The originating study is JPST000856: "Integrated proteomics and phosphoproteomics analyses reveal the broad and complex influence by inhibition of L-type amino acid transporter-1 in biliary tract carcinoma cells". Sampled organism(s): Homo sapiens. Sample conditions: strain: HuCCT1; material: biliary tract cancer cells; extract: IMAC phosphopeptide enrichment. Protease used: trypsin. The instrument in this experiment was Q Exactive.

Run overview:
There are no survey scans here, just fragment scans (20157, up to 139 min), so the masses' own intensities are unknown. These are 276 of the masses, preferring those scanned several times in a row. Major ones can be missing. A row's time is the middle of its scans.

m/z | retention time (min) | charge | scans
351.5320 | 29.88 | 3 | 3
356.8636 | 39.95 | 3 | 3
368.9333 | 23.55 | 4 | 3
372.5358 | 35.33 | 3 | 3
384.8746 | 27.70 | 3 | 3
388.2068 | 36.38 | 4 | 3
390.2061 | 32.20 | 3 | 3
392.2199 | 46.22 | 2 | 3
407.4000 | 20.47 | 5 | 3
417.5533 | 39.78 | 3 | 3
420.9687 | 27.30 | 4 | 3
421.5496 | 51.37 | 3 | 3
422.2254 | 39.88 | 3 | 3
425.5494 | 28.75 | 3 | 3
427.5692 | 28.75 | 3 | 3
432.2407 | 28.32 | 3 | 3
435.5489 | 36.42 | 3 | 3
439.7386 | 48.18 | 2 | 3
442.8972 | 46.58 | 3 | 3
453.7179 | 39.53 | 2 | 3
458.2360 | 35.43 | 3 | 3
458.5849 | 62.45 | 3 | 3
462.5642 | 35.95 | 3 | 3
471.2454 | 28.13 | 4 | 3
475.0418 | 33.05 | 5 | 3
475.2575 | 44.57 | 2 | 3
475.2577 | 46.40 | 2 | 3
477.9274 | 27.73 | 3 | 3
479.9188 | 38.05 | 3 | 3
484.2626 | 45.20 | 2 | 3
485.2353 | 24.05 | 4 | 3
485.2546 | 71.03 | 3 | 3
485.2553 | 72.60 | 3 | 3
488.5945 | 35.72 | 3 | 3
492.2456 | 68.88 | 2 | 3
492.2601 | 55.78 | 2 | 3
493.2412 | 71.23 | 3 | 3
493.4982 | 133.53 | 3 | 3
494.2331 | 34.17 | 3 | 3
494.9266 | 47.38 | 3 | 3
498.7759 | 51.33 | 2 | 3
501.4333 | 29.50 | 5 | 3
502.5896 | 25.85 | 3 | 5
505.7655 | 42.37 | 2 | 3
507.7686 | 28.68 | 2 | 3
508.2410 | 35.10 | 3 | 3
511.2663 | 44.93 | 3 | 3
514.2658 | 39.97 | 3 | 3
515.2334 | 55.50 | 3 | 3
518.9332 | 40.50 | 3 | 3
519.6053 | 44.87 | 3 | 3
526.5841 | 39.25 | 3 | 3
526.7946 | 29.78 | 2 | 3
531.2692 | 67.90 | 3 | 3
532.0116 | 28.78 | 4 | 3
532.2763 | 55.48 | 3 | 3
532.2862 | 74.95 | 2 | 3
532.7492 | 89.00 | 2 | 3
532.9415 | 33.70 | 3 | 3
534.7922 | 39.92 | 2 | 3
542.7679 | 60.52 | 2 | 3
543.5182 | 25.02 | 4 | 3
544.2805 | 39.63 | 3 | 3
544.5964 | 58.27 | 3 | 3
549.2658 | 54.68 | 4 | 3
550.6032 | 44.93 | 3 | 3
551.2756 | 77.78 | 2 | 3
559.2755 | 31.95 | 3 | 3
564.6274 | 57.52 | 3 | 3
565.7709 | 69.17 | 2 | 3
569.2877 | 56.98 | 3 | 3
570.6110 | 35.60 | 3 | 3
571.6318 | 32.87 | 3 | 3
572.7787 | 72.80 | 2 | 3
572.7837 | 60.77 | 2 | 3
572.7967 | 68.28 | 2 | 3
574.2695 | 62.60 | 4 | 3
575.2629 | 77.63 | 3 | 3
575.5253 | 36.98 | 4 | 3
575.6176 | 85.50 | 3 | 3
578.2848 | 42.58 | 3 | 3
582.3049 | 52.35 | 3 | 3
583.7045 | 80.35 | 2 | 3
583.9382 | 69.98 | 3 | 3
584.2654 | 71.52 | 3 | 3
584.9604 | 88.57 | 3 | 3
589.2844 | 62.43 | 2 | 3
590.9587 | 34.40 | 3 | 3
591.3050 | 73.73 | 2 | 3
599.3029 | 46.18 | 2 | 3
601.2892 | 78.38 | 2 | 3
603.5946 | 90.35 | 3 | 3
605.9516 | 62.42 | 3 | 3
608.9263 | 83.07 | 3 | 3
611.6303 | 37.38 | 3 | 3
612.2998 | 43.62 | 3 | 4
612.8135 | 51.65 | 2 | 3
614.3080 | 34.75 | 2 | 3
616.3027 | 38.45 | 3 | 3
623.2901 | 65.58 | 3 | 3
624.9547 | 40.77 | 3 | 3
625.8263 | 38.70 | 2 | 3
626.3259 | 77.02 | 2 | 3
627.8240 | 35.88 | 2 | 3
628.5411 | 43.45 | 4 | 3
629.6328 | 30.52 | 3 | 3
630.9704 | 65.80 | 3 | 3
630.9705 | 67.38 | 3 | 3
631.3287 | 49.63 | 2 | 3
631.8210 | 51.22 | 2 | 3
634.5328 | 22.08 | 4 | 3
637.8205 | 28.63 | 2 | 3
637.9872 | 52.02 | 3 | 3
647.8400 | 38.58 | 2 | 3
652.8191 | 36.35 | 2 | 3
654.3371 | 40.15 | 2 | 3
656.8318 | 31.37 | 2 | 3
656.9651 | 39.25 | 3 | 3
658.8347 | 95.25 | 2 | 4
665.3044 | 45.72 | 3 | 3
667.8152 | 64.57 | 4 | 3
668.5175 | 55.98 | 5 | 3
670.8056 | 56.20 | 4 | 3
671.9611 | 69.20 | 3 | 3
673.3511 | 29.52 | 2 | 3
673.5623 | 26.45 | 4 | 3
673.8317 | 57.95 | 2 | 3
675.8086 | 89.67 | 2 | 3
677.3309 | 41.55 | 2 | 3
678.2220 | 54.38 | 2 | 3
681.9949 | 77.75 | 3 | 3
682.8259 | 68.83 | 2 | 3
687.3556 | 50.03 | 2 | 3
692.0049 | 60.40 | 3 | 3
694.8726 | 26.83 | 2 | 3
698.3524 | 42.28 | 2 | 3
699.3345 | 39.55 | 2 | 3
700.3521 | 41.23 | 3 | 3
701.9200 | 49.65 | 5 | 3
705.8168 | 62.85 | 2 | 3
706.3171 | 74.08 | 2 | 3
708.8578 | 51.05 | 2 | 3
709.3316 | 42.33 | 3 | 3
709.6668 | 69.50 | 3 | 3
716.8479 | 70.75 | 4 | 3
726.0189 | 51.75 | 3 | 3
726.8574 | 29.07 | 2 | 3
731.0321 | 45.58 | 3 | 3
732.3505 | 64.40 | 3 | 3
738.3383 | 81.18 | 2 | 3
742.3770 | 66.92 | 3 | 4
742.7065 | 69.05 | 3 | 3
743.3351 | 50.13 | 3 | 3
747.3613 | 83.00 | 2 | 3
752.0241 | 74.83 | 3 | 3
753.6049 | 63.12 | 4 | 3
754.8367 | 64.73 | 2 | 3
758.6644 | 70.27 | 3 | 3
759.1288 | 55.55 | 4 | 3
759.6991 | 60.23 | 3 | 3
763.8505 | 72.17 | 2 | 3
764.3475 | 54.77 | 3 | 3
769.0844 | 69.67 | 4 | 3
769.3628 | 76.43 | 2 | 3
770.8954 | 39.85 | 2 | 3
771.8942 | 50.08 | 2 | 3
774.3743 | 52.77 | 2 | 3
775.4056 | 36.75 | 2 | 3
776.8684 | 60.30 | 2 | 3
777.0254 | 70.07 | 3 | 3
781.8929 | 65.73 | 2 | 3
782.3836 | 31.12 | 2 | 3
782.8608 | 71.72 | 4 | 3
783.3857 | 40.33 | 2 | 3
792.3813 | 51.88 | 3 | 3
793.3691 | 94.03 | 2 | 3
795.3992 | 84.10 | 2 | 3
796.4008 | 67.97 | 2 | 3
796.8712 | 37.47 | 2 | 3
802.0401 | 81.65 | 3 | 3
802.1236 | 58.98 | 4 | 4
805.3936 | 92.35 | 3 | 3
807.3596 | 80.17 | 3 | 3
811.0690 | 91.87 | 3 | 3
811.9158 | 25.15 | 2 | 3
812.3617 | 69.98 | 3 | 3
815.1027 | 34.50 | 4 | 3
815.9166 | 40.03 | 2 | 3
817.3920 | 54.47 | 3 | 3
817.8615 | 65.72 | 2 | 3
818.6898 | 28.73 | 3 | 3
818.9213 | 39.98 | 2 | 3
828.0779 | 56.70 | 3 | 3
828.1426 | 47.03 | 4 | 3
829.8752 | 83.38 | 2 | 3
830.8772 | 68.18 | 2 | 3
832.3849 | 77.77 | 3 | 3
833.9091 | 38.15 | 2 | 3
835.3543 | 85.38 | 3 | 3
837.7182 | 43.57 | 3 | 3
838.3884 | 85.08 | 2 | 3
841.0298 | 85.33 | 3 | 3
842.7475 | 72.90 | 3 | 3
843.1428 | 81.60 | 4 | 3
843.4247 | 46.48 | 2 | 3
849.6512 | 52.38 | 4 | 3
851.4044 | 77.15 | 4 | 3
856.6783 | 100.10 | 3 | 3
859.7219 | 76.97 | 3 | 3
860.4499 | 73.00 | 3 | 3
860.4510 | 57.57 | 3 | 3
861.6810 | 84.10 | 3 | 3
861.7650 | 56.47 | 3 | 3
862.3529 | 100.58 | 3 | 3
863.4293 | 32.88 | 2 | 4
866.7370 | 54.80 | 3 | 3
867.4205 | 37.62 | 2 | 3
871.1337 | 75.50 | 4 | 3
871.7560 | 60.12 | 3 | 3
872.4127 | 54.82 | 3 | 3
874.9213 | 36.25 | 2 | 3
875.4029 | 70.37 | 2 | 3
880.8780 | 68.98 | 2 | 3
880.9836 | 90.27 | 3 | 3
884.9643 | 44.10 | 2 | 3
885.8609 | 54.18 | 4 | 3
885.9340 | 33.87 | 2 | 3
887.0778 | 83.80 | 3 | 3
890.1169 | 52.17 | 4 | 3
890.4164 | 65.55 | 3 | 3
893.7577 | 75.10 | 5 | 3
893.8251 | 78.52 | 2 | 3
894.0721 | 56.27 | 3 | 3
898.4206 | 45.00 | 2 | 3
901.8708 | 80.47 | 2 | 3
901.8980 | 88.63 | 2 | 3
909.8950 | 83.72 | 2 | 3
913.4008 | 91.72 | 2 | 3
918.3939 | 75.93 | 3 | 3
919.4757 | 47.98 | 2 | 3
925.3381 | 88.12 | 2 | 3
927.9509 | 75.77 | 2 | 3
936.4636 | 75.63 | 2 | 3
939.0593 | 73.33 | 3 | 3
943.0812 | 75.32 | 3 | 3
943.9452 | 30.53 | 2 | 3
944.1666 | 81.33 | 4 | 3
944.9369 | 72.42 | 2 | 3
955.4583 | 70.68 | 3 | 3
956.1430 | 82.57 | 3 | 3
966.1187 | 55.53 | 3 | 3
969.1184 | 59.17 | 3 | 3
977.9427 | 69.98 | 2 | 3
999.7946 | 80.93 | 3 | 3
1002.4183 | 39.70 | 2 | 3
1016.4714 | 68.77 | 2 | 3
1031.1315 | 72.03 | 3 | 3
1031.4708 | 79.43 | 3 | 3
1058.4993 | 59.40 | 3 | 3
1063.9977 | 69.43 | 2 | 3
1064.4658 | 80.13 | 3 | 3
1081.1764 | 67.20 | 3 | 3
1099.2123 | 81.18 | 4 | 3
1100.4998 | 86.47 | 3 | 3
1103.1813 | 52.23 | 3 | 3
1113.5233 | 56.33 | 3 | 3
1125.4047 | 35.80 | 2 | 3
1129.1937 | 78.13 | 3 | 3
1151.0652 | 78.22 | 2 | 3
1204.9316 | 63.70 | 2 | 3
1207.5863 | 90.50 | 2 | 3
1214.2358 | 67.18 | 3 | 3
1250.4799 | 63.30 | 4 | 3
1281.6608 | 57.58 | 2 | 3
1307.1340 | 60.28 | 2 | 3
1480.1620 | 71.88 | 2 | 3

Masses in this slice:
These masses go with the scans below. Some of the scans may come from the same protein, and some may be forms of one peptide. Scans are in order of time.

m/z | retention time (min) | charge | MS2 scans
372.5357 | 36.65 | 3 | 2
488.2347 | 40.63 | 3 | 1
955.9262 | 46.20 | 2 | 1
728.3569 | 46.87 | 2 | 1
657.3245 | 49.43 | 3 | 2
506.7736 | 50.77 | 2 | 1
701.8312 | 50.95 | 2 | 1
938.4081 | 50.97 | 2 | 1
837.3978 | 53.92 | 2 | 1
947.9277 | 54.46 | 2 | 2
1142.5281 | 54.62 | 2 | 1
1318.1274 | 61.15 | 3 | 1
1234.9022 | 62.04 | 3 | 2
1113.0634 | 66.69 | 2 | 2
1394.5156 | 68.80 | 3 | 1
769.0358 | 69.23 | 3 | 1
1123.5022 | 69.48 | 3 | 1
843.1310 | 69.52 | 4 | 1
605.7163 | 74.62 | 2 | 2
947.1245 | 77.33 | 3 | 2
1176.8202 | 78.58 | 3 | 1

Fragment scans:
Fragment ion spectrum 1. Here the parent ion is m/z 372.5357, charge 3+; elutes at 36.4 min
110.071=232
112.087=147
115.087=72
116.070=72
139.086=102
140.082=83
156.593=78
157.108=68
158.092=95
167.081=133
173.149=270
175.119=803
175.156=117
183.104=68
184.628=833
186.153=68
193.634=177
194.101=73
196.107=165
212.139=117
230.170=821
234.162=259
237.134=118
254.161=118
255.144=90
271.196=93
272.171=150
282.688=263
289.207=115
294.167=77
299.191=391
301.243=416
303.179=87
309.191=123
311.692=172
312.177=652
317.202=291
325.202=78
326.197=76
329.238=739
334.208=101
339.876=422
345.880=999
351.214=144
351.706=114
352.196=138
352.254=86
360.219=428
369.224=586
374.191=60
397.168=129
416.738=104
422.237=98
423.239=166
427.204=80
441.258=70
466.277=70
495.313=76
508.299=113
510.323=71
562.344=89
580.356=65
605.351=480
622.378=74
Putative IDs:
1. (tmt)-S(ph)PPRPPR - 0.85
Peak assignments: [(112.087, "imm(R-NH3)"), (157.108, "y1-H2O"), (158.092, "y1-NH3"), (175.119, "y1"), (230.170, "whole tag"), (254.161, "y2-H2O"), (255.144, "y2-NH3"), (272.171, "y2"), (303.179, "y5-NH3²⁺"), (311.692, "y5²⁺"), (325.202, "b4-H3PO4²⁺"), (339.876, "parent-H3PO4³⁺"), (351.214, "y3-H2O"), (351.706, "y6-NH3²⁺"), (352.196, "y3-NH3"), (360.219, "y6²⁺"), (369.224, "y3"), (374.191, "b4²⁺"), (397.168, "b1"), (508.299, "y4-NH3"), (605.351, "y5-NH3"), (622.378, "y5")]

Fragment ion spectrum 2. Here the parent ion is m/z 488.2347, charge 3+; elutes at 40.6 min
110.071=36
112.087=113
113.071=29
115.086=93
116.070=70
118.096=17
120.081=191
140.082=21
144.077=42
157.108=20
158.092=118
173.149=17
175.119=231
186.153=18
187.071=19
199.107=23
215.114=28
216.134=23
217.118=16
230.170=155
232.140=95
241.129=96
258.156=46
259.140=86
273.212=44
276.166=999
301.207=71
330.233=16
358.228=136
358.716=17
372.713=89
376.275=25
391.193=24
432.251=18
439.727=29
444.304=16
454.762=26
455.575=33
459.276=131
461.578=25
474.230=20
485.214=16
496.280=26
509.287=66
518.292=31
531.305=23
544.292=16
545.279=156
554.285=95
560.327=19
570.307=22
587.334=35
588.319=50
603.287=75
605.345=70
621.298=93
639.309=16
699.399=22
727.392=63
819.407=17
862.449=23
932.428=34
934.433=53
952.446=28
Putative IDs:
1. (tmt)-AGETRFT(ph)DTR - 0.98
Peak assignments: [(112.087, "imm(R-NH3)"), (120.081, "imm(F)"), (157.108, "y1-H2O"), (158.092, "y1-NH3"), (175.119, "y1"), (187.071, "int GE"), (230.170, "whole tag"), (258.156, "y2-H2O"), (259.140, "y2-NH3"), (273.212, "a1"), (276.166, "y2"), (301.207, "b1"), (330.233, "a2"), (358.228, "b2"), (372.713, "b5²⁺"), (391.193, "y3"), (439.727, "y7-H3PO4²⁺"), (455.575, "parent-H3PO4³⁺"), (459.276, "a3"), (474.230, "y4-H3PO4"), (545.279, "b8-H3PO4²⁺"), (560.327, "a4"), (570.307, "b4-H2O"), (588.319, "b4"), (621.298, "y5-H3PO4"), (727.392, "b5-NH3")]

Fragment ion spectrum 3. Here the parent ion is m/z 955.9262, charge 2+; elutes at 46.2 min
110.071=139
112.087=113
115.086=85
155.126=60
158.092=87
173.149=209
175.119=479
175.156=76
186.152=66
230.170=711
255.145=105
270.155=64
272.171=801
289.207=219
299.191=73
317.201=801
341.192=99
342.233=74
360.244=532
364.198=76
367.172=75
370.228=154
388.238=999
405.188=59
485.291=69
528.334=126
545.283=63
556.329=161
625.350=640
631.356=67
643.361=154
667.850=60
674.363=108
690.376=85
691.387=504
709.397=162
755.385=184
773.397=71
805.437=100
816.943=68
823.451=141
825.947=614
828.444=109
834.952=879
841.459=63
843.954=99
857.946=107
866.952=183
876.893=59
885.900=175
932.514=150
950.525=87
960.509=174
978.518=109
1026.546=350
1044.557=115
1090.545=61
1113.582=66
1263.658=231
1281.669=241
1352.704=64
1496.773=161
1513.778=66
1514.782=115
Putative IDs:
1. (tmt)-SAPASPT(ph)HPGLM(ox)S(ph)PR - 0.70
2. (tmt)-SAPAS(ph)PTHPGLM(ox)S(ph)PR - 0.30
Peak assignments (best match): [(110.071, "imm(H)"), (112.087, "imm(R-NH3)"), (158.092, "y1-NH3"), (175.119, "y1"), (230.170, "whole tag"), (255.145, "y2-NH3"), (272.171, "y2"), (289.207, "a1"), (317.201, "b1"), (341.192, "y3-H3PO4"), (360.244, "a2"), (370.228, "b2-H2O"), (388.238, "b2"), (485.291, "b3"), (528.334, "a4"), (556.329, "b4"), (625.350, "b5-H2O"), (643.361, "b5"), (755.385, "y7-H3PO4"), (823.451, "b7-H3PO4"), (960.509, "b8-H3PO4")]

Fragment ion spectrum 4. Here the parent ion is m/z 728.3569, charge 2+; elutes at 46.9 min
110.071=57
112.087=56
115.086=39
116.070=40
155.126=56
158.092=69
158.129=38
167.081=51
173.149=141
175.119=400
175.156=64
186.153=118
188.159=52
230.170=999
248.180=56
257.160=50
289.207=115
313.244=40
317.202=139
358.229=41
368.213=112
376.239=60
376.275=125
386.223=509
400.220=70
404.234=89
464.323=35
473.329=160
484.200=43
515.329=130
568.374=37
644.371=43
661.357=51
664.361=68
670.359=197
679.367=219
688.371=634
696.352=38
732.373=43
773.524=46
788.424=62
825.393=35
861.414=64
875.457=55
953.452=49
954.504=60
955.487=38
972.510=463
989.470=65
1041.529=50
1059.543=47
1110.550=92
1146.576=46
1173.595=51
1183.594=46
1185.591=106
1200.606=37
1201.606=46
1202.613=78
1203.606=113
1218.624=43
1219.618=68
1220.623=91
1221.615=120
Putative IDs:
1. (tmt)-SS(ph)PSGSEQLVR - 0.98
Peak assignments: [(112.087, "imm(R-NH3)"), (158.092, "y1-NH3"), (175.119, "y1"), (230.170, "whole tag"), (257.160, "y2-NH3"), (289.207, "a1"), (317.202, "b1"), (386.223, "b2-H3PO4"), (484.200, "b2"), (515.329, "y4"), (644.371, "y5"), (679.367, "parent-H3PO4²⁺"), (788.424, "y7"), (875.457, "y8"), (954.504, "y9-H2O"), (955.487, "y9-NH3"), (972.510, "y9"), (1041.529, "y10-H3PO4")]

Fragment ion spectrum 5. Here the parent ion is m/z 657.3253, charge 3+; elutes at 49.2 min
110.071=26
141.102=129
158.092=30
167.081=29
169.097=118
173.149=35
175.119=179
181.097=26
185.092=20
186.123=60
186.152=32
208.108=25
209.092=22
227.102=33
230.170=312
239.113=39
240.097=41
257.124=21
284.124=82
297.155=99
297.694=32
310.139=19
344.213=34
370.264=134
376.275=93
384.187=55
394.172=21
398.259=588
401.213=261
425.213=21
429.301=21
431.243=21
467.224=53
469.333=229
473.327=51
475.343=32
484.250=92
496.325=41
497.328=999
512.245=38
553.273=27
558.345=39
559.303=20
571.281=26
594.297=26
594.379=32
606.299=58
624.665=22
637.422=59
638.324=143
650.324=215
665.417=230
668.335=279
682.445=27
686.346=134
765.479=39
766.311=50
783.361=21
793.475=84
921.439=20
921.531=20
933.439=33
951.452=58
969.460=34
Putative IDs:
1. (tmt)-PAVPAQQPADPST(ph)PER - 0.95
Peak assignments: [(141.102, "int PA-CO"), (158.092, "y1-NH3"), (167.081, "int PS-H2O"), (169.097, "int PA"), (175.119, "y1"), (185.092, "int PS"), (209.092, "int PE-H2O"), (227.102, "int PE"), (230.170, "whole tag"), (257.124, "int QQ"), (284.124, "int PAD"), (297.155, "int PAQ"), (370.264, "a2"), (384.187, "y3-NH3"), (398.259, "b2"), (401.213, "y3"), (425.213, "int PAQQ"), (469.333, "a3"), (484.250, "y4-H3PO4"), (497.328, "b3"), (571.281, "y5-H3PO4"), (594.379, "b4"), (624.665, "parent-H3PO4³⁺"), (637.422, "a5"), (665.417, "b5"), (668.335, "y6-H3PO4"), (765.479, "a6"), (766.311, "y6"), (783.361, "y7-H3PO4"), (793.475, "b6"), (921.531, "b7"), (951.452, "y9-H3PO4")]

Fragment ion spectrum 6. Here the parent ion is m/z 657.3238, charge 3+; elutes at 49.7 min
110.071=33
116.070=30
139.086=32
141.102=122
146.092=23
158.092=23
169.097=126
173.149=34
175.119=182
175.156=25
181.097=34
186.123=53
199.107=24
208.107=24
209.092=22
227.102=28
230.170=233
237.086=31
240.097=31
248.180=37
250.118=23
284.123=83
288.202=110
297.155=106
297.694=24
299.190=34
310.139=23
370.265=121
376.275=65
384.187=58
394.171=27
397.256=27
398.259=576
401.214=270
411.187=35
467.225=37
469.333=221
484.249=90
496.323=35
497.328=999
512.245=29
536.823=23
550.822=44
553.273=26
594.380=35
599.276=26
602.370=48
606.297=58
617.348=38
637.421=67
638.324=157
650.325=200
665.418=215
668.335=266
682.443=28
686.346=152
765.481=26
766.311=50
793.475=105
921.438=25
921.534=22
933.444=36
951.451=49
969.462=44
The same precursor as scan 5. Recurring here: scan 5's b3, b4, b5, b6, b7, y1, y3 and y6.
Putative IDs:
1. (tmt)-PAVPAQQPADPST(ph)PER - 0.95
Peak assignments: [(141.102, "int PA-CO"), (158.092, "y1-NH3"), (169.097, "int PA"), (175.119, "y1"), (199.107, "int PE-CO"), (209.092, "int PE-H2O"), (227.102, "int PE"), (230.170, "whole tag"), (284.123, "int PAD"), (297.155, "int PAQ"), (370.265, "a2"), (384.187, "y3-NH3"), (398.259, "b2"), (401.214, "y3"), (469.333, "a3"), (484.249, "y4-H3PO4"), (497.328, "b3"), (594.380, "b4"), (637.421, "a5"), (665.418, "b5"), (668.335, "y6-H3PO4"), (765.481, "a6"), (766.311, "y6"), (793.475, "b6"), (921.534, "b7"), (951.451, "y9-H3PO4")]

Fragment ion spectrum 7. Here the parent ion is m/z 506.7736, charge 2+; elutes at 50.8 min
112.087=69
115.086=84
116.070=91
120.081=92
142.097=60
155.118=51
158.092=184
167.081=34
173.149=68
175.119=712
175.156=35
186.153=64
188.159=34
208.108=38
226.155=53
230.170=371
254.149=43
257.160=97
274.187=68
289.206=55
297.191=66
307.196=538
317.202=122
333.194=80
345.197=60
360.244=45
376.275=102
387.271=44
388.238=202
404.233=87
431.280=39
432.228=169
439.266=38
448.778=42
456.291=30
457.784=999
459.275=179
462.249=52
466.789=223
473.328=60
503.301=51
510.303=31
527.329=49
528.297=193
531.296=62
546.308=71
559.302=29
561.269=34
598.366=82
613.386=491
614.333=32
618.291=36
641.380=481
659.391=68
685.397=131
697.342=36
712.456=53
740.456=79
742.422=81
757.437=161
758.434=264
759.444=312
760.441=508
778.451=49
Putative IDs:
1. (tmt)-SAAS(ph)LVR - 0.99
Peak assignments: [(112.087, "imm(R-NH3)"), (158.092, "y1-NH3"), (175.119, "y1"), (230.170, "whole tag"), (257.160, "y2-NH3"), (274.187, "y2"), (289.206, "a1"), (317.202, "b1"), (360.244, "a2"), (387.271, "y3"), (388.238, "b2"), (431.280, "a3"), (456.291, "y4-H3PO4"), (457.784, "parent-H3PO4²⁺"), (459.275, "b3"), (527.329, "y5-H3PO4"), (528.297, "b4-H3PO4"), (598.366, "y6-H3PO4"), (641.380, "b5-H3PO4"), (740.456, "b6-H3PO4")]

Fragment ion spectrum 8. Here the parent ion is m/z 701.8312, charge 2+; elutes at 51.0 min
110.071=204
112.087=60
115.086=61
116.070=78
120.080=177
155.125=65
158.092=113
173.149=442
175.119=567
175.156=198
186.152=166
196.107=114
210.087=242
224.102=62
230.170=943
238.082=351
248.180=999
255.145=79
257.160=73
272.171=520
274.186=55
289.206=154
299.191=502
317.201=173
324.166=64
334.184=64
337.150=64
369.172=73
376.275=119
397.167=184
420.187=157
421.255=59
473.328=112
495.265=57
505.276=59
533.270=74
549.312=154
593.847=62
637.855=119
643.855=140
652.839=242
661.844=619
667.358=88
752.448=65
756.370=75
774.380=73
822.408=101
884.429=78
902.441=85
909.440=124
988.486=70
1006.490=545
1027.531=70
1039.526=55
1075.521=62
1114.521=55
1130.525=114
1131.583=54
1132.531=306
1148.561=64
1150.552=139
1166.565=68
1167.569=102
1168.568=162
Putative IDs:
1. (tmt)-S(ph)PSGSEQFVR - 0.99
Peak assignments: [(112.087, "imm(R-NH3)"), (120.080, "imm(F)"), (158.092, "y1-NH3"), (175.119, "y1"), (230.170, "whole tag"), (257.160, "y2-NH3"), (274.186, "y2"), (369.172, "a1"), (397.167, "b1"), (421.255, "y3"), (549.312, "y4"), (652.839, "parent-H3PO4²⁺"), (756.370, "b6-H3PO4"), (822.408, "y7"), (884.429, "b7-H3PO4"), (909.440, "y8"), (988.486, "y9-H2O"), (1006.490, "y9")]

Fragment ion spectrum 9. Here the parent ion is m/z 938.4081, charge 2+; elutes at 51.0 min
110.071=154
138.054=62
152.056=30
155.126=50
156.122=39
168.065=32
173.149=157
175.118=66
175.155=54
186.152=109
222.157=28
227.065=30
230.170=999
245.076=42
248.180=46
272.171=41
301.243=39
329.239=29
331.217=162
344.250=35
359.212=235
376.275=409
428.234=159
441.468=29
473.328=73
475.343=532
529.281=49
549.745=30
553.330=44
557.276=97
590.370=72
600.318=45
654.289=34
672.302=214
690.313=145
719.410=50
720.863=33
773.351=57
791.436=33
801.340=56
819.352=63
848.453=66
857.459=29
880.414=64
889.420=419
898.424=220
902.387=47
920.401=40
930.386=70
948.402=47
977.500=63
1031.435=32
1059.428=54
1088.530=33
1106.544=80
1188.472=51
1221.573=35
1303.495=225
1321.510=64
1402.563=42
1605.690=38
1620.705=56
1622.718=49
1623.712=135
Putative IDs:
1. (tmt)-ES(ph)EDEEEEDVK(tmt) - 0.99
Peak assignments: [(227.065, "int ED-H2O"), (230.170, "whole tag"), (245.076, "int ED"), (331.217, "a1"), (359.212, "b1"), (376.275, "y1"), (428.234, "b2-H3PO4"), (475.343, "y2"), (557.276, "b3-H3PO4"), (590.370, "y3"), (672.302, "b4-H3PO4"), (719.410, "y4"), (801.340, "b5-H3PO4"), (848.453, "y5"), (889.420, "parent-H3PO4²⁺"), (930.386, "b6-H3PO4"), (977.500, "y6"), (1059.428, "b7-H3PO4"), (1088.530, "y7-H2O"), (1106.544, "y7"), (1188.472, "b8-H3PO4"), (1221.573, "y8"), (1303.495, "b9-H3PO4"), (1402.563, "b10-H3PO4")]

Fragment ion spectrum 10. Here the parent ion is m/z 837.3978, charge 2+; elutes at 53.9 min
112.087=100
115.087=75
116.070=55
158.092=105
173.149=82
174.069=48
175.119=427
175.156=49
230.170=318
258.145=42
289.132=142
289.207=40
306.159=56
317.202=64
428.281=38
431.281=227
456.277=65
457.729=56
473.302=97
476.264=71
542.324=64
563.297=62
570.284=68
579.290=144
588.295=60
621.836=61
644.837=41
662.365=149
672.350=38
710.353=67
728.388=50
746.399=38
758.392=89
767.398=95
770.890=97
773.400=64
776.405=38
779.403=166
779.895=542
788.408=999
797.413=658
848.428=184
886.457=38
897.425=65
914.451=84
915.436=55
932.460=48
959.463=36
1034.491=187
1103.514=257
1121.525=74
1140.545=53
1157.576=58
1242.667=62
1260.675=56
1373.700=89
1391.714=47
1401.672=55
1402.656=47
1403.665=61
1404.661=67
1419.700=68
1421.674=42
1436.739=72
Putative IDs:
1. (tmt)-SRS(ph)GEGEVSGLMR - 0.99
Peak assignments: [(112.087, "imm(R-NH3)"), (158.092, "y1-NH3"), (175.119, "y1"), (230.170, "whole tag"), (258.145, "int SGL"), (289.132, "y2-NH3"), (289.207, "a1"), (306.159, "y2"), (317.202, "b1"), (456.277, "b2-NH3"), (457.729, "b7-H3PO4²⁺"), (473.302, "b2"), (476.264, "y4"), (542.324, "b3-H3PO4"), (563.297, "y5"), (579.290, "b10-H3PO4²⁺"), (662.365, "y6"), (728.388, "b5-H3PO4"), (773.400, "y7-H2O"), (788.408, "parent-H3PO4²⁺"), (848.428, "y8"), (914.451, "b7-H3PO4"), (959.463, "y9-H2O"), (1034.491, "y10"), (1103.514, "y11-H3PO4"), (1157.576, "b10-H3PO4")]

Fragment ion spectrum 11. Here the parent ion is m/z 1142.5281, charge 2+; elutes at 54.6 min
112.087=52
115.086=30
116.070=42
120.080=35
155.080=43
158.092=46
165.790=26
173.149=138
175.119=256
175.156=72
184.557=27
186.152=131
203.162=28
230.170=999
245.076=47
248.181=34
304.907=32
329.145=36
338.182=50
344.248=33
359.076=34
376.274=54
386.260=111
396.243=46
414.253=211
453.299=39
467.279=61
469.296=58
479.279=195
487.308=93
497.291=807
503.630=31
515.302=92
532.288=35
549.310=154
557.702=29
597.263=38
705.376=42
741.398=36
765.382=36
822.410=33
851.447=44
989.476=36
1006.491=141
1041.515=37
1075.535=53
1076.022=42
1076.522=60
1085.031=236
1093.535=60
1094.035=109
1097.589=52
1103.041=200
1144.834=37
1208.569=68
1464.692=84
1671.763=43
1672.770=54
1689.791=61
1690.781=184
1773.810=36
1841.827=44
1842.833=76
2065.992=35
Against scan 8, the neutral mass is about 881.39 Da heavier. Shared peaks include scan 8's y1, y4, y7 and y9.
Putative IDs:
1. (tmt)-PSTPEQQNS(ph)PSGSEQFVR - 0.55
2. (tmt)-PST(ph)PEQQNSPSGSEQFVR - 0.40
Peak assignments (best match): [(112.087, "imm(R-NH3)"), (120.080, "imm(F)"), (158.092, "y1-NH3"), (175.119, "y1"), (230.170, "whole tag"), (329.145, "int PSGS"), (386.260, "a2"), (396.243, "b2-H2O"), (414.253, "b2"), (487.308, "a3"), (497.291, "b3-H2O"), (515.302, "b3"), (532.288, "y4-NH3"), (549.310, "y4"), (597.263, "int PEQQN"), (741.398, "b5"), (765.382, "y6"), (822.410, "y7"), (851.447, "b6-H2O"), (989.476, "y9-NH3"), (1006.491, "y9"), (1093.535, "parent-H3PO4²⁺"), (1094.035, "parent-H3PO4²⁺ 13C"), (1671.763, "y15-H3PO4"), (1672.770, "y15-H3PO4 13C")]

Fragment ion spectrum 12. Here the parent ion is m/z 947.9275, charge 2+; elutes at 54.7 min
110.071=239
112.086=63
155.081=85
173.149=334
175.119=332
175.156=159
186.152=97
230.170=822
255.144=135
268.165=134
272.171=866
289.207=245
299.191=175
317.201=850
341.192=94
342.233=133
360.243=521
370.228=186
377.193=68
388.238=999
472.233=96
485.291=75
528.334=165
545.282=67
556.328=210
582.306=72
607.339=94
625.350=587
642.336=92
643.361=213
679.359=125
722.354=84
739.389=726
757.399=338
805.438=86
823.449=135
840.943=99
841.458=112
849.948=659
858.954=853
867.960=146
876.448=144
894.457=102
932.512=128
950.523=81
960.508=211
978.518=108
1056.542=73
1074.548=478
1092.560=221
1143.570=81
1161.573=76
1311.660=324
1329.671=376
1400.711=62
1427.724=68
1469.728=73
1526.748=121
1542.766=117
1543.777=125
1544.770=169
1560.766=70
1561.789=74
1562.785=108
Putative IDs:
1. (tmt)-SAPAS(ph)PTHPGLMS(ph)PR - 0.65
2. (tmt)-SAPASPT(ph)HPGLMS(ph)PR - 0.30
Peak assignments (best match): [(110.071, "imm(H)"), (112.086, "imm(R-NH3)"), (155.081, "int PG"), (175.119, "y1"), (230.170, "whole tag"), (255.144, "y2-NH3"), (268.165, "int PGL"), (272.171, "y2"), (289.207, "a1"), (317.201, "b1"), (341.192, "y3-H3PO4"), (360.243, "a2"), (370.228, "b2-H2O"), (388.238, "b2"), (472.233, "y4-H3PO4"), (485.291, "b3"), (528.334, "a4"), (556.328, "b4"), (625.350, "b5-H3PO4"), (642.336, "y6-H3PO4"), (739.389, "y7-H3PO4"), (823.449, "b7-H3PO4"), (876.448, "y8-H3PO4"), (960.508, "b8-H3PO4"), (1074.548, "y10-H3PO4")]

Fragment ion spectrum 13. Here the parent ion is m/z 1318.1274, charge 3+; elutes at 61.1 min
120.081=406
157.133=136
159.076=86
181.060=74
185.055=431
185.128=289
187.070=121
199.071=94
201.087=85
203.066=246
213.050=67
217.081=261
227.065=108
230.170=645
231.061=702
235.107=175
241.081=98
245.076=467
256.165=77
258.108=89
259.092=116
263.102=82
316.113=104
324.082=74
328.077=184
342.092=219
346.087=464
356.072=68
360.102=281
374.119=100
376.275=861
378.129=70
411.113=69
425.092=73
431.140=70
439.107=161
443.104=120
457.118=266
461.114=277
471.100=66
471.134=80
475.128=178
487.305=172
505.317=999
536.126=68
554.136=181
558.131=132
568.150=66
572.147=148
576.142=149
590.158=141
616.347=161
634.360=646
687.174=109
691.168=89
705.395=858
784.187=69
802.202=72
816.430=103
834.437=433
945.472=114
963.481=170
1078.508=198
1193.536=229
Putative IDs:
1. LAADEDDDDDDEEDDDEDDDDDDFDDEEAEEK(tmt) - 0.90
Peak assignments: [(120.081, "imm(F)"), (157.133, "a2"), (159.076, "int AD-CO"), (185.128, "b2"), (187.070, "int AD"), (201.087, "int EA"), (203.066, "int DD-CO"), (217.081, "int DE-CO"), (227.065, "int DE-H2O"), (230.170, "whole tag"), (231.061, "int DD"), (235.107, "int DF-CO"), (241.081, "int EE-H2O"), (245.076, "int DE"), (256.165, "b3"), (258.108, "int AAD"), (259.092, "int EE"), (263.102, "int DF"), (316.113, "int ADE"), (342.092, "int DED-H2O"), (346.087, "int DDD"), (360.102, "int DED"), (374.119, "int DEE"), (376.275, "y1"), (378.129, "int DDF"), (431.140, "int ADED"), (461.114, "int DDDD"), (475.128, "int DEDD"), (487.305, "y2-H2O"), (505.317, "y2"), (616.347, "y3-H2O"), (634.360, "y3"), (705.395, "y4"), (816.430, "y5-H2O"), (834.437, "y5"), (945.472, "y6-H2O"), (963.481, "y6"), (1078.508, "y7"), (1193.536, "y8")]

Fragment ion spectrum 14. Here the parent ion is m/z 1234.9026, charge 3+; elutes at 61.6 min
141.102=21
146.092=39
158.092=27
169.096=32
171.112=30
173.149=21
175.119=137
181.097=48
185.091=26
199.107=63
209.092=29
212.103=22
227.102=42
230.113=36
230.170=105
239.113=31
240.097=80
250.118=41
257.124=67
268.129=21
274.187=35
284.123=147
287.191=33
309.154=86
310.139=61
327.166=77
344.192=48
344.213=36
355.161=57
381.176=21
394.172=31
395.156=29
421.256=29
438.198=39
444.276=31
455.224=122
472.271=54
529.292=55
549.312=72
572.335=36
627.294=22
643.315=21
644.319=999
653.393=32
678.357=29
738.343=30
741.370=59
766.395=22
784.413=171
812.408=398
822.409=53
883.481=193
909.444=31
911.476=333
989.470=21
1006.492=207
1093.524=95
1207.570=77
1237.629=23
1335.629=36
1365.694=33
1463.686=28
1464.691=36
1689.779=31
Against scan 8, this peptide measures about 2300.04 Da heavier. Recurring here: that scan's y1, y2, y3, y4, y7, y8 and y9.
Putative IDs:
1. (tmt)-GGQGDPAVPTQQPADPST(ph)PEQQNSPSGSEQFVR - 0.70
2. (tmt)-GGQGDPAVPTQQPADPS(ph)TPEQQNSPSGSEQFVR - 0.25
Peak assignments (best match): [(141.102, "int PA-CO"), (158.092, "y1-NH3"), (169.096, "int PA"), (171.112, "int AV"), (175.119, "y1"), (181.097, "int PT-H2O"), (185.091, "int PS"), (199.107, "int PT"), (209.092, "int PE-H2O"), (212.103, "int TQ-H2O"), (227.102, "int PE"), (230.113, "int TQ"), (230.170, "whole tag"), (257.124, "int QQ"), (274.187, "y2"), (284.123, "int DPA"), (287.191, "b1"), (309.154, "int PTQ-H2O"), (327.166, "int PTQ"), (344.213, "b2"), (355.161, "int PEQ"), (381.176, "int PADP"), (421.256, "y3"), (444.276, "a3"), (455.224, "y8²⁺"), (472.271, "b3"), (529.292, "b4"), (549.312, "y4"), (627.294, "b5-NH3"), (644.319, "b5"), (678.357, "y5"), (741.370, "b6"), (784.413, "a7"), (812.408, "b7"), (822.409, "y7"), (883.481, "a8"), (909.444, "y8"), (911.476, "b8"), (989.470, "y9-NH3"), (1006.492, "y9"), (1093.524, "y10"), (1207.570, "y11"), (1237.629, "b11"), (1335.629, "y12"), (1365.694, "b12"), (1463.686, "y13"), (1464.691, "y13 13C"), (1689.779, "y15")]

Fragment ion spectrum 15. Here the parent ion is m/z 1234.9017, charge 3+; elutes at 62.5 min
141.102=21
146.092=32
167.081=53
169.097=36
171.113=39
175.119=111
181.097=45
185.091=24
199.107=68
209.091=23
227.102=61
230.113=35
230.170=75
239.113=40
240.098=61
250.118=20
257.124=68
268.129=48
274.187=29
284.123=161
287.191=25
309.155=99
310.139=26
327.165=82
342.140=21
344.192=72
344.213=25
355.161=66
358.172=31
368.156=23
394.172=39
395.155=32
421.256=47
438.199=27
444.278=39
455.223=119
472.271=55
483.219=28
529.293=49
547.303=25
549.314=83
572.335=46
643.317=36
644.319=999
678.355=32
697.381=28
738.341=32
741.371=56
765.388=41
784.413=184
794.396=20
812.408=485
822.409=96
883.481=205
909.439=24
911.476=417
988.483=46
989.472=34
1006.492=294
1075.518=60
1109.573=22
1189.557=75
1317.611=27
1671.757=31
Relative to scan 8, the neutral mass is about 2300.04 Da heavier. Shared peaks include that scan's y1, y2, y3, y4, y7, y8 and y9.
Putative IDs:
1. (tmt)-GGQGDPAVPTQQPADPSTPEQQNS(ph)PSGSEQFVR - 0.99
Peak assignments: [(141.102, "int PA-CO"), (167.081, "int PS-H2O"), (169.097, "int PA"), (171.113, "int AV"), (175.119, "y1"), (181.097, "int PT-H2O"), (185.091, "int PS"), (199.107, "int PT"), (209.091, "int PE-H2O"), (227.102, "int PE"), (230.113, "int TQ"), (230.170, "whole tag"), (257.124, "int QQ"), (274.187, "y2"), (284.123, "int DPA"), (287.191, "b1"), (309.155, "int PTQ-H2O"), (327.165, "int PTQ"), (344.213, "b2"), (355.161, "int PEQ"), (358.172, "int TQQ"), (421.256, "y3"), (444.278, "a3"), (455.223, "y8²⁺"), (472.271, "b3"), (483.219, "int PEQQ"), (529.293, "b4"), (549.314, "y4"), (644.319, "b5"), (678.355, "y5"), (741.371, "b6"), (765.388, "y6"), (784.413, "a7"), (794.396, "b7-H2O"), (812.408, "b7"), (822.409, "y7"), (883.481, "a8"), (909.439, "y8"), (911.476, "b8"), (988.483, "y9-H2O"), (989.472, "y9-NH3"), (1006.492, "y9"), (1075.518, "y10-H3PO4"), (1109.573, "b10"), (1189.557, "y11-H3PO4"), (1317.611, "y12-H3PO4"), (1671.757, "y15-H3PO4")]

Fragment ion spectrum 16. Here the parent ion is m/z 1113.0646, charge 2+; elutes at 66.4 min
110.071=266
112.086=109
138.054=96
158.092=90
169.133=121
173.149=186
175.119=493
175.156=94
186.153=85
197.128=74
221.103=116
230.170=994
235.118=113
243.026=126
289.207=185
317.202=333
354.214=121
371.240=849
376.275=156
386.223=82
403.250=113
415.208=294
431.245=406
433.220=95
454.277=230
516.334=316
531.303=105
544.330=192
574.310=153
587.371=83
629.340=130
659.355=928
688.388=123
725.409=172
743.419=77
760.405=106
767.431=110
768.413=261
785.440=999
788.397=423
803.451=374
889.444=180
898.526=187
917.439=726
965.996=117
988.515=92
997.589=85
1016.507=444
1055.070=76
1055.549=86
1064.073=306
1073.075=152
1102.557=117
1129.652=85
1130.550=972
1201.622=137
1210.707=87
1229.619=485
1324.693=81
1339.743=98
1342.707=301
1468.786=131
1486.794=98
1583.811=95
Putative IDs:
1. (tmt)-SNLDEEVNVIPPHT(ph)PVR - 0.99
Peak assignments: [(110.071, "imm(H)"), (112.086, "imm(R-NH3)"), (158.092, "y1-NH3"), (169.133, "int PV-CO"), (175.119, "y1"), (197.128, "int PV"), (230.170, "whole tag"), (235.118, "int PH"), (289.207, "a1"), (317.202, "b1"), (354.214, "y3-NH3"), (371.240, "y3"), (403.250, "a2"), (431.245, "b2"), (454.277, "y4-H3PO4"), (516.334, "a3"), (544.330, "b3"), (659.355, "b4"), (688.388, "y6-H3PO4"), (760.405, "a5"), (785.440, "y7-H3PO4"), (788.397, "b5"), (889.444, "a6"), (898.526, "y8-H3PO4"), (917.439, "b6"), (988.515, "a7"), (997.589, "y9-H3PO4"), (1016.507, "b7"), (1064.073, "parent-H3PO4²⁺"), (1102.557, "a8"), (1130.550, "b8"), (1201.622, "a9"), (1210.707, "y11-H3PO4"), (1229.619, "b9"), (1324.693, "b10-H2O"), (1339.743, "y12-H3PO4"), (1342.707, "b10"), (1468.786, "y13-H3PO4"), (1583.811, "y14-H3PO4")]

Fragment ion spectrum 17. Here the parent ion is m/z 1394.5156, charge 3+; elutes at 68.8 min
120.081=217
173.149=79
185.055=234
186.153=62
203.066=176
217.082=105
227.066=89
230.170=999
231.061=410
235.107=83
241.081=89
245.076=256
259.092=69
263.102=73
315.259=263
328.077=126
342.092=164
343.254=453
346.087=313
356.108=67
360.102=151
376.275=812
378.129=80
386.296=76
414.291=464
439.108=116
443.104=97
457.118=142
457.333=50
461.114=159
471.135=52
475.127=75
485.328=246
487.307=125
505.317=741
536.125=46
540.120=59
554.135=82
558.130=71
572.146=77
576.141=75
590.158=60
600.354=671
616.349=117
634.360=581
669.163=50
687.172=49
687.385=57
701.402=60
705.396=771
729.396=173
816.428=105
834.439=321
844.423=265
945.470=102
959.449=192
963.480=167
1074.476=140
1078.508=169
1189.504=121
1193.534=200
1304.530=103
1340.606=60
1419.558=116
Against scan 13, the neutral mass is about 229.16 Da heavier. The peaks in common include that scan's y1, y2, y3, y4, y5, y6, y7 and y8. Moved by the same mass: that scan's b2 to 414.291, b3 to 485.328.
Putative IDs:
1. (tmt)-LAADEDDDDDDEEDDDEDDDDDDFDDEEAEEK(tmt) - 0.99
Peak assignments: [(120.081, "imm(F)"), (203.066, "int DD-CO"), (217.082, "int DE-CO"), (227.066, "int DE-H2O"), (230.170, "whole tag"), (231.061, "int DD"), (235.107, "int DF-CO"), (241.081, "int EE-H2O"), (245.076, "int DE"), (259.092, "int EE"), (263.102, "int DF"), (315.259, "a1"), (342.092, "int DED-H2O"), (343.254, "b1"), (346.087, "int DDD"), (360.102, "int DED"), (376.275, "y1"), (378.129, "int DDF"), (386.296, "a2"), (414.291, "b2"), (457.333, "a3"), (461.114, "int DDDD"), (475.127, "int DEDD"), (485.328, "b3"), (487.307, "y2-H2O"), (505.317, "y2"), (600.354, "b4"), (616.349, "y3-H2O"), (634.360, "y3"), (687.385, "y4-H2O"), (701.402, "a5"), (705.396, "y4"), (729.396, "b5"), (816.428, "y5-H2O"), (834.439, "y5"), (844.423, "b6"), (945.470, "y6-H2O"), (959.449, "b7"), (963.480, "y6"), (1074.476, "b8"), (1078.508, "y7"), (1189.504, "b9"), (1193.534, "y8"), (1304.530, "b10"), (1340.606, "y9"), (1419.558, "b11")]

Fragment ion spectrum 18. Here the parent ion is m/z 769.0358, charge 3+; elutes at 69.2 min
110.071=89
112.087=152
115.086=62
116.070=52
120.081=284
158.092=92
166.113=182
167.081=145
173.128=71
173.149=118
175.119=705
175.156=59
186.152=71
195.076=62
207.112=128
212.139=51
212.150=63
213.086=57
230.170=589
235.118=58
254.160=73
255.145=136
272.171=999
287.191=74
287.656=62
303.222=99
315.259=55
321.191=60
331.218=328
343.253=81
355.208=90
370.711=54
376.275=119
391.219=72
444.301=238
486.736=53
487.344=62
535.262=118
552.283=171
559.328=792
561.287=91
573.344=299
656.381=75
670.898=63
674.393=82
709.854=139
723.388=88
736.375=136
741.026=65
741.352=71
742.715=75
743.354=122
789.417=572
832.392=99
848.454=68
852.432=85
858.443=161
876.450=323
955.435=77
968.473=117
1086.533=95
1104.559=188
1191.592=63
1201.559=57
Putative IDs:
1. (tmt)-TLQ(deam)T(ph)DSIDSFETQRTPR - 0.70
2. (tmt)-TLQTDS(ph)IDSFETQRTPR picked at isotope +1 - 0.05
Peak assignments (best match): [(112.087, "imm(R-NH3)"), (120.081, "imm(F)"), (158.092, "y1-NH3"), (175.119, "y1"), (230.170, "whole tag"), (254.160, "y2-H2O"), (255.145, "y2-NH3"), (272.171, "y2"), (303.222, "a1"), (331.218, "b1"), (355.208, "y3-H2O"), (370.711, "y6-H2O²⁺"), (444.301, "b2"), (552.283, "y9-H2O²⁺"), (561.287, "y9²⁺"), (573.344, "b3"), (656.381, "b4-H3PO4"), (709.854, "y12-H2O²⁺"), (736.375, "parent-H3PO4³⁺"), (858.443, "b6-H3PO4"), (968.473, "b15-H3PO4²⁺")]

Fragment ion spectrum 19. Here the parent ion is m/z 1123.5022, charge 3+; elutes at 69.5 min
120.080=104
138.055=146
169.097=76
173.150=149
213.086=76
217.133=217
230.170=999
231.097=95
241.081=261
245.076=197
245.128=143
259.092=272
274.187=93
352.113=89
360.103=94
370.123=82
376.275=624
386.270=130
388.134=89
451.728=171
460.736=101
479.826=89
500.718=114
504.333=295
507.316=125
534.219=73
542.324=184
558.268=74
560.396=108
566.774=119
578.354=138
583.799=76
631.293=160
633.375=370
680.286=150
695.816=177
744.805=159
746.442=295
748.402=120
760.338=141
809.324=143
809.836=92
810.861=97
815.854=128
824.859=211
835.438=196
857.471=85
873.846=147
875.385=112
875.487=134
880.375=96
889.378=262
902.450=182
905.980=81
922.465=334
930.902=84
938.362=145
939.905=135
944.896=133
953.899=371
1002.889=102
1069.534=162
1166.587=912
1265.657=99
Putative IDs:
1. (tmt)-RSS(ph)TSGDTEEEEEEEVVPFSSDEQK(tmt) - 0.35
2. (tmt)-RSSTS(ph)GDTEEEEEEEVVPFSSDEQK(tmt) - 0.25
3. (tmt)-RS(ph)STSGDTEEEEEEEVVPFSSDEQK(tmt) - 0.20
4. (tmt)-RSST(ph)SGDTEEEEEEEVVPFSSDEQK(tmt) - 0.15
Peak assignments (best match): [(120.080, "imm(F)"), (213.086, "int TE-H2O"), (217.133, "int PF-CO"), (230.170, "whole tag"), (231.097, "int TE"), (241.081, "int EE-H2O"), (245.076, "int DE"), (245.128, "int PF"), (259.092, "int EE"), (370.123, "int EEE-H2O"), (376.275, "y1"), (386.270, "b1"), (388.134, "int EEE"), (451.728, "b7-H3PO4²⁺"), (500.718, "b7²⁺"), (504.333, "y2"), (534.219, "int PFSSD"), (542.324, "b3-H3PO4"), (566.774, "b9-H3PO4²⁺"), (583.799, "y8²⁺"), (631.293, "b10-H3PO4²⁺"), (633.375, "y3"), (680.286, "b10²⁺"), (695.816, "b11-H3PO4²⁺"), (744.805, "b11²⁺"), (748.402, "y4"), (760.338, "b12-H3PO4²⁺"), (809.324, "b12²⁺"), (824.859, "b13-H3PO4²⁺"), (835.438, "y5"), (873.846, "b13²⁺"), (889.378, "b14-H3PO4²⁺"), (902.450, "b7-H3PO4"), (922.465, "y6"), (938.362, "b14²⁺"), (953.899, "b15-H3PO4²⁺"), (1002.889, "b15²⁺"), (1069.534, "y7"), (1166.587, "y8"), (1265.657, "y9")]

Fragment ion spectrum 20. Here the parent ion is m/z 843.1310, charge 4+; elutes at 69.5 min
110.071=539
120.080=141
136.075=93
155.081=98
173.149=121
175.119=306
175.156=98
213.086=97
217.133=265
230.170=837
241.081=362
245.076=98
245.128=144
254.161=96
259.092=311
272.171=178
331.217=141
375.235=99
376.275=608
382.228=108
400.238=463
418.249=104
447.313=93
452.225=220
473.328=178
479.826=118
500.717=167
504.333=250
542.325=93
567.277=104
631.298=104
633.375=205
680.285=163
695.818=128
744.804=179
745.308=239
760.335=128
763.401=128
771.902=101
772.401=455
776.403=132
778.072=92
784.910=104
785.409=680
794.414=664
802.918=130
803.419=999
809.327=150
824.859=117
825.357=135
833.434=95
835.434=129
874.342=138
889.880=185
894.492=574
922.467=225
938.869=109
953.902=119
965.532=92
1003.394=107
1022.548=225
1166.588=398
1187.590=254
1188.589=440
Putative IDs:
1. (tmt)-RSSTS(ph)GDTEEEEEEEVVPFSSDEQK(tmt) picked at isotope +1 - 0.40
2. (tmt)-RSS(ph)TSGDTEEEEEEEVVPFSSDEQK(tmt) picked at isotope +1 - 0.20
3. (tmt)-RSST(ph)SGDTEEEEEEEVVPFSSDEQK(tmt) picked at isotope +1 - 0.20
4. (tmt)-RS(ph)STSGDTEEEEEEEVVPFSSDEQK(tmt) picked at isotope +1 - 0.15
Peak assignments (best match): [(120.080, "imm(F)"), (230.170, "whole tag"), (376.275, "y1"), (500.717, "b7²⁺"), (504.333, "y2"), (542.325, "b3-H2O"), (631.298, "b10-H3PO4²⁺"), (633.375, "y3"), (680.285, "b10²⁺"), (695.818, "b11-H3PO4²⁺"), (744.804, "b11²⁺"), (745.308, "b11²⁺ 13C"), (760.335, "b12-H3PO4²⁺"), (809.327, "b12²⁺"), (824.859, "b13-H3PO4²⁺"), (825.357, "b13-H3PO4²⁺ 13C"), (835.434, "y5"), (922.467, "y6"), (953.902, "b15-H3PO4²⁺"), (1166.588, "y8")]

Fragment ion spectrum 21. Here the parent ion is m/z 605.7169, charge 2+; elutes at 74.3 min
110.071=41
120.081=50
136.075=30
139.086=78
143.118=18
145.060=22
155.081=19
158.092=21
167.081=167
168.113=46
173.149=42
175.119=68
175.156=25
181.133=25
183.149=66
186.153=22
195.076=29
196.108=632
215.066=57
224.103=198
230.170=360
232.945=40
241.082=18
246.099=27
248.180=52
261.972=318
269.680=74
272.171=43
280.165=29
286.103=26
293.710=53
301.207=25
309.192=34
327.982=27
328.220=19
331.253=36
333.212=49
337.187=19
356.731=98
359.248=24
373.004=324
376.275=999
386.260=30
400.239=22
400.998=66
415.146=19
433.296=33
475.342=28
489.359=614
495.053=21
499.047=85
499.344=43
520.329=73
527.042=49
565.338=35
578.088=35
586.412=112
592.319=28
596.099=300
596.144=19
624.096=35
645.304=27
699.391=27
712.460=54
Putative IDs: unassigned

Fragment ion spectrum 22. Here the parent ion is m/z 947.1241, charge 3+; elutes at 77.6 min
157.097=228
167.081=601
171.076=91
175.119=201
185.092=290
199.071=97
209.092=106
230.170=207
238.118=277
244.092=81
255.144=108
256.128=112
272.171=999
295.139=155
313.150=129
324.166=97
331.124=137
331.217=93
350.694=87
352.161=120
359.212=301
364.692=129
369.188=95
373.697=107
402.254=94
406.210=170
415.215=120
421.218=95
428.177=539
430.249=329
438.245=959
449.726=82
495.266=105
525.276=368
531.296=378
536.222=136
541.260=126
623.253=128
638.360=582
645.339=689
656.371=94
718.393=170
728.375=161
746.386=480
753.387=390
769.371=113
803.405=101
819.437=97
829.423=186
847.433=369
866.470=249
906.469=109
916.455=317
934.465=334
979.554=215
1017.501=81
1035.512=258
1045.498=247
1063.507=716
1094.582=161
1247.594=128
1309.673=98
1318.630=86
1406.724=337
Putative IDs: no confident match

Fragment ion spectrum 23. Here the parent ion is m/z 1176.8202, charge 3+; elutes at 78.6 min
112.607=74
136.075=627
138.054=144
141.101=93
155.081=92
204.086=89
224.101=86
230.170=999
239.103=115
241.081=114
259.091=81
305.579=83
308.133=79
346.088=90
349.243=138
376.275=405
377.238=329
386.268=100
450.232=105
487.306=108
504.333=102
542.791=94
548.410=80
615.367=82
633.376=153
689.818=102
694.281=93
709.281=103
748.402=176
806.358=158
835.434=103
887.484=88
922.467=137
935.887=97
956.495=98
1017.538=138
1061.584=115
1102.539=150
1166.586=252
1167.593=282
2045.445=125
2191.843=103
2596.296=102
Putative IDs:
1. (tmt)-RS(ph)S(ph)TSGDT(ph)EEEEEEEVVPFSSDEQK(tmt) - 0.10
2. (tmt)-RS(ph)S(ph)TS(ph)GDTEEEEEEEVVPFSSDEQK(tmt) - 0.10
3. (tmt)-RSS(ph)TS(ph)GDT(ph)EEEEEEEVVPFSSDEQK(tmt) - 0.10
4. (tmt)-RS(ph)STS(ph)GDT(ph)EEEEEEEVVPFSSDEQK(tmt) - 0.10
Peak assignments (best match): [(230.170, "whole tag"), (376.275, "y1"), (386.268, "b1"), (487.306, "y2-NH3"), (504.333, "y2"), (615.367, "y3-H2O"), (633.376, "y3"), (748.402, "y4"), (835.434, "y5"), (922.467, "y6"), (1166.586, "y8"), (1167.593, "y8 13C")]

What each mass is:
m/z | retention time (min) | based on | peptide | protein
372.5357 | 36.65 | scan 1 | (tmt)-S(ph)PPRPPR | -
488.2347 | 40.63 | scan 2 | (tmt)-AGETRFT(ph)DTR | EEF2
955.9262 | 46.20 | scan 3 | (tmt)-SAPASPT(ph)HPGLM(ox)S(ph)PR (site uncertain) | FOXK1
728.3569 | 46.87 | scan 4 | (tmt)-SS(ph)PSGSEQLVR | ZNF185
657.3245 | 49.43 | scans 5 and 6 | (tmt)-PAVPAQQPADPST(ph)PER | ZNF185
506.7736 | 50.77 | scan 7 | (tmt)-SAAS(ph)LVR | ZNF185
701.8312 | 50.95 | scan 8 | (tmt)-S(ph)PSGSEQFVR | ZNF185
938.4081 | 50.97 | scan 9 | (tmt)-ES(ph)EDEEEEDVK(tmt) | NPM1
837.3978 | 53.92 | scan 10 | (tmt)-SRS(ph)GEGEVSGLMR | TRIM28
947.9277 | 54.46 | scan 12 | (tmt)-SAPAS(ph)PTHPGLMS(ph)PR (site uncertain) | FOXK1
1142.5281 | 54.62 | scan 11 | (tmt)-PSTPEQQNS(ph)PSGSEQFVR (site uncertain) | ZNF185
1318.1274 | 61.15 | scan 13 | LAADEDDDDDDEEDDDEDDDDDDFDDEEAEEK(tmt) | NPM1
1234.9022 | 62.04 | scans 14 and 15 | (tmt)-GGQGDPAVPTQQPADPSTPEQQNS(ph)PSGSEQFVR | ZNF185
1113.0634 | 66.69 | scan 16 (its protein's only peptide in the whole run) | (tmt)-SNLDEEVNVIPPHT(ph)PVR | RB1 (rests on one peptide)
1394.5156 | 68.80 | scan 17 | (tmt)-LAADEDDDDDDEEDDDEDDDDDDFDDEEAEEK(tmt) | NPM1
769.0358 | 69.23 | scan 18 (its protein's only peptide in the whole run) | (tmt)-TLQ(deam)T(ph)DSIDSFETQRTPR (uncertain) | RB1, if the peptide is right (rests on one peptide)
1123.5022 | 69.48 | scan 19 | (tmt)-RSS(ph)TSGDTEEEEEEEVVPFSSDEQK(tmt) (site uncertain) | ZNF185
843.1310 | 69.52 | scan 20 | (tmt)-RSSTS(ph)GDTEEEEEEEVVPFSSDEQK(tmt) picked at isotope +1 (site uncertain) | ZNF185
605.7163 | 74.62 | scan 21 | not assigned | -
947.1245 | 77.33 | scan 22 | not assigned | -
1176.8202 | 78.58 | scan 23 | (tmt)-RS(ph)S(ph)TSGDT(ph)EEEEEEEVVPFSSDEQK(tmt) (only a guess) | ZNF185, if the peptide is right

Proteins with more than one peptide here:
- Scans 4, 5, 6, 7, 8, 11, 14, 15, 19 and 20: 7 peptides of Zinc finger protein 185 (ZNF185, O15231). These scans cover residues 114-120, 151-175, 435-450, 452-462 and 496-528 of its 689 residues. Scan 23 may belong here too.
- Scans 9, 13 and 17: 2 peptides of Nucleophosmin (NPM1, P06748). These scans cover residues 124-134 and 158-189 of its 294 residues.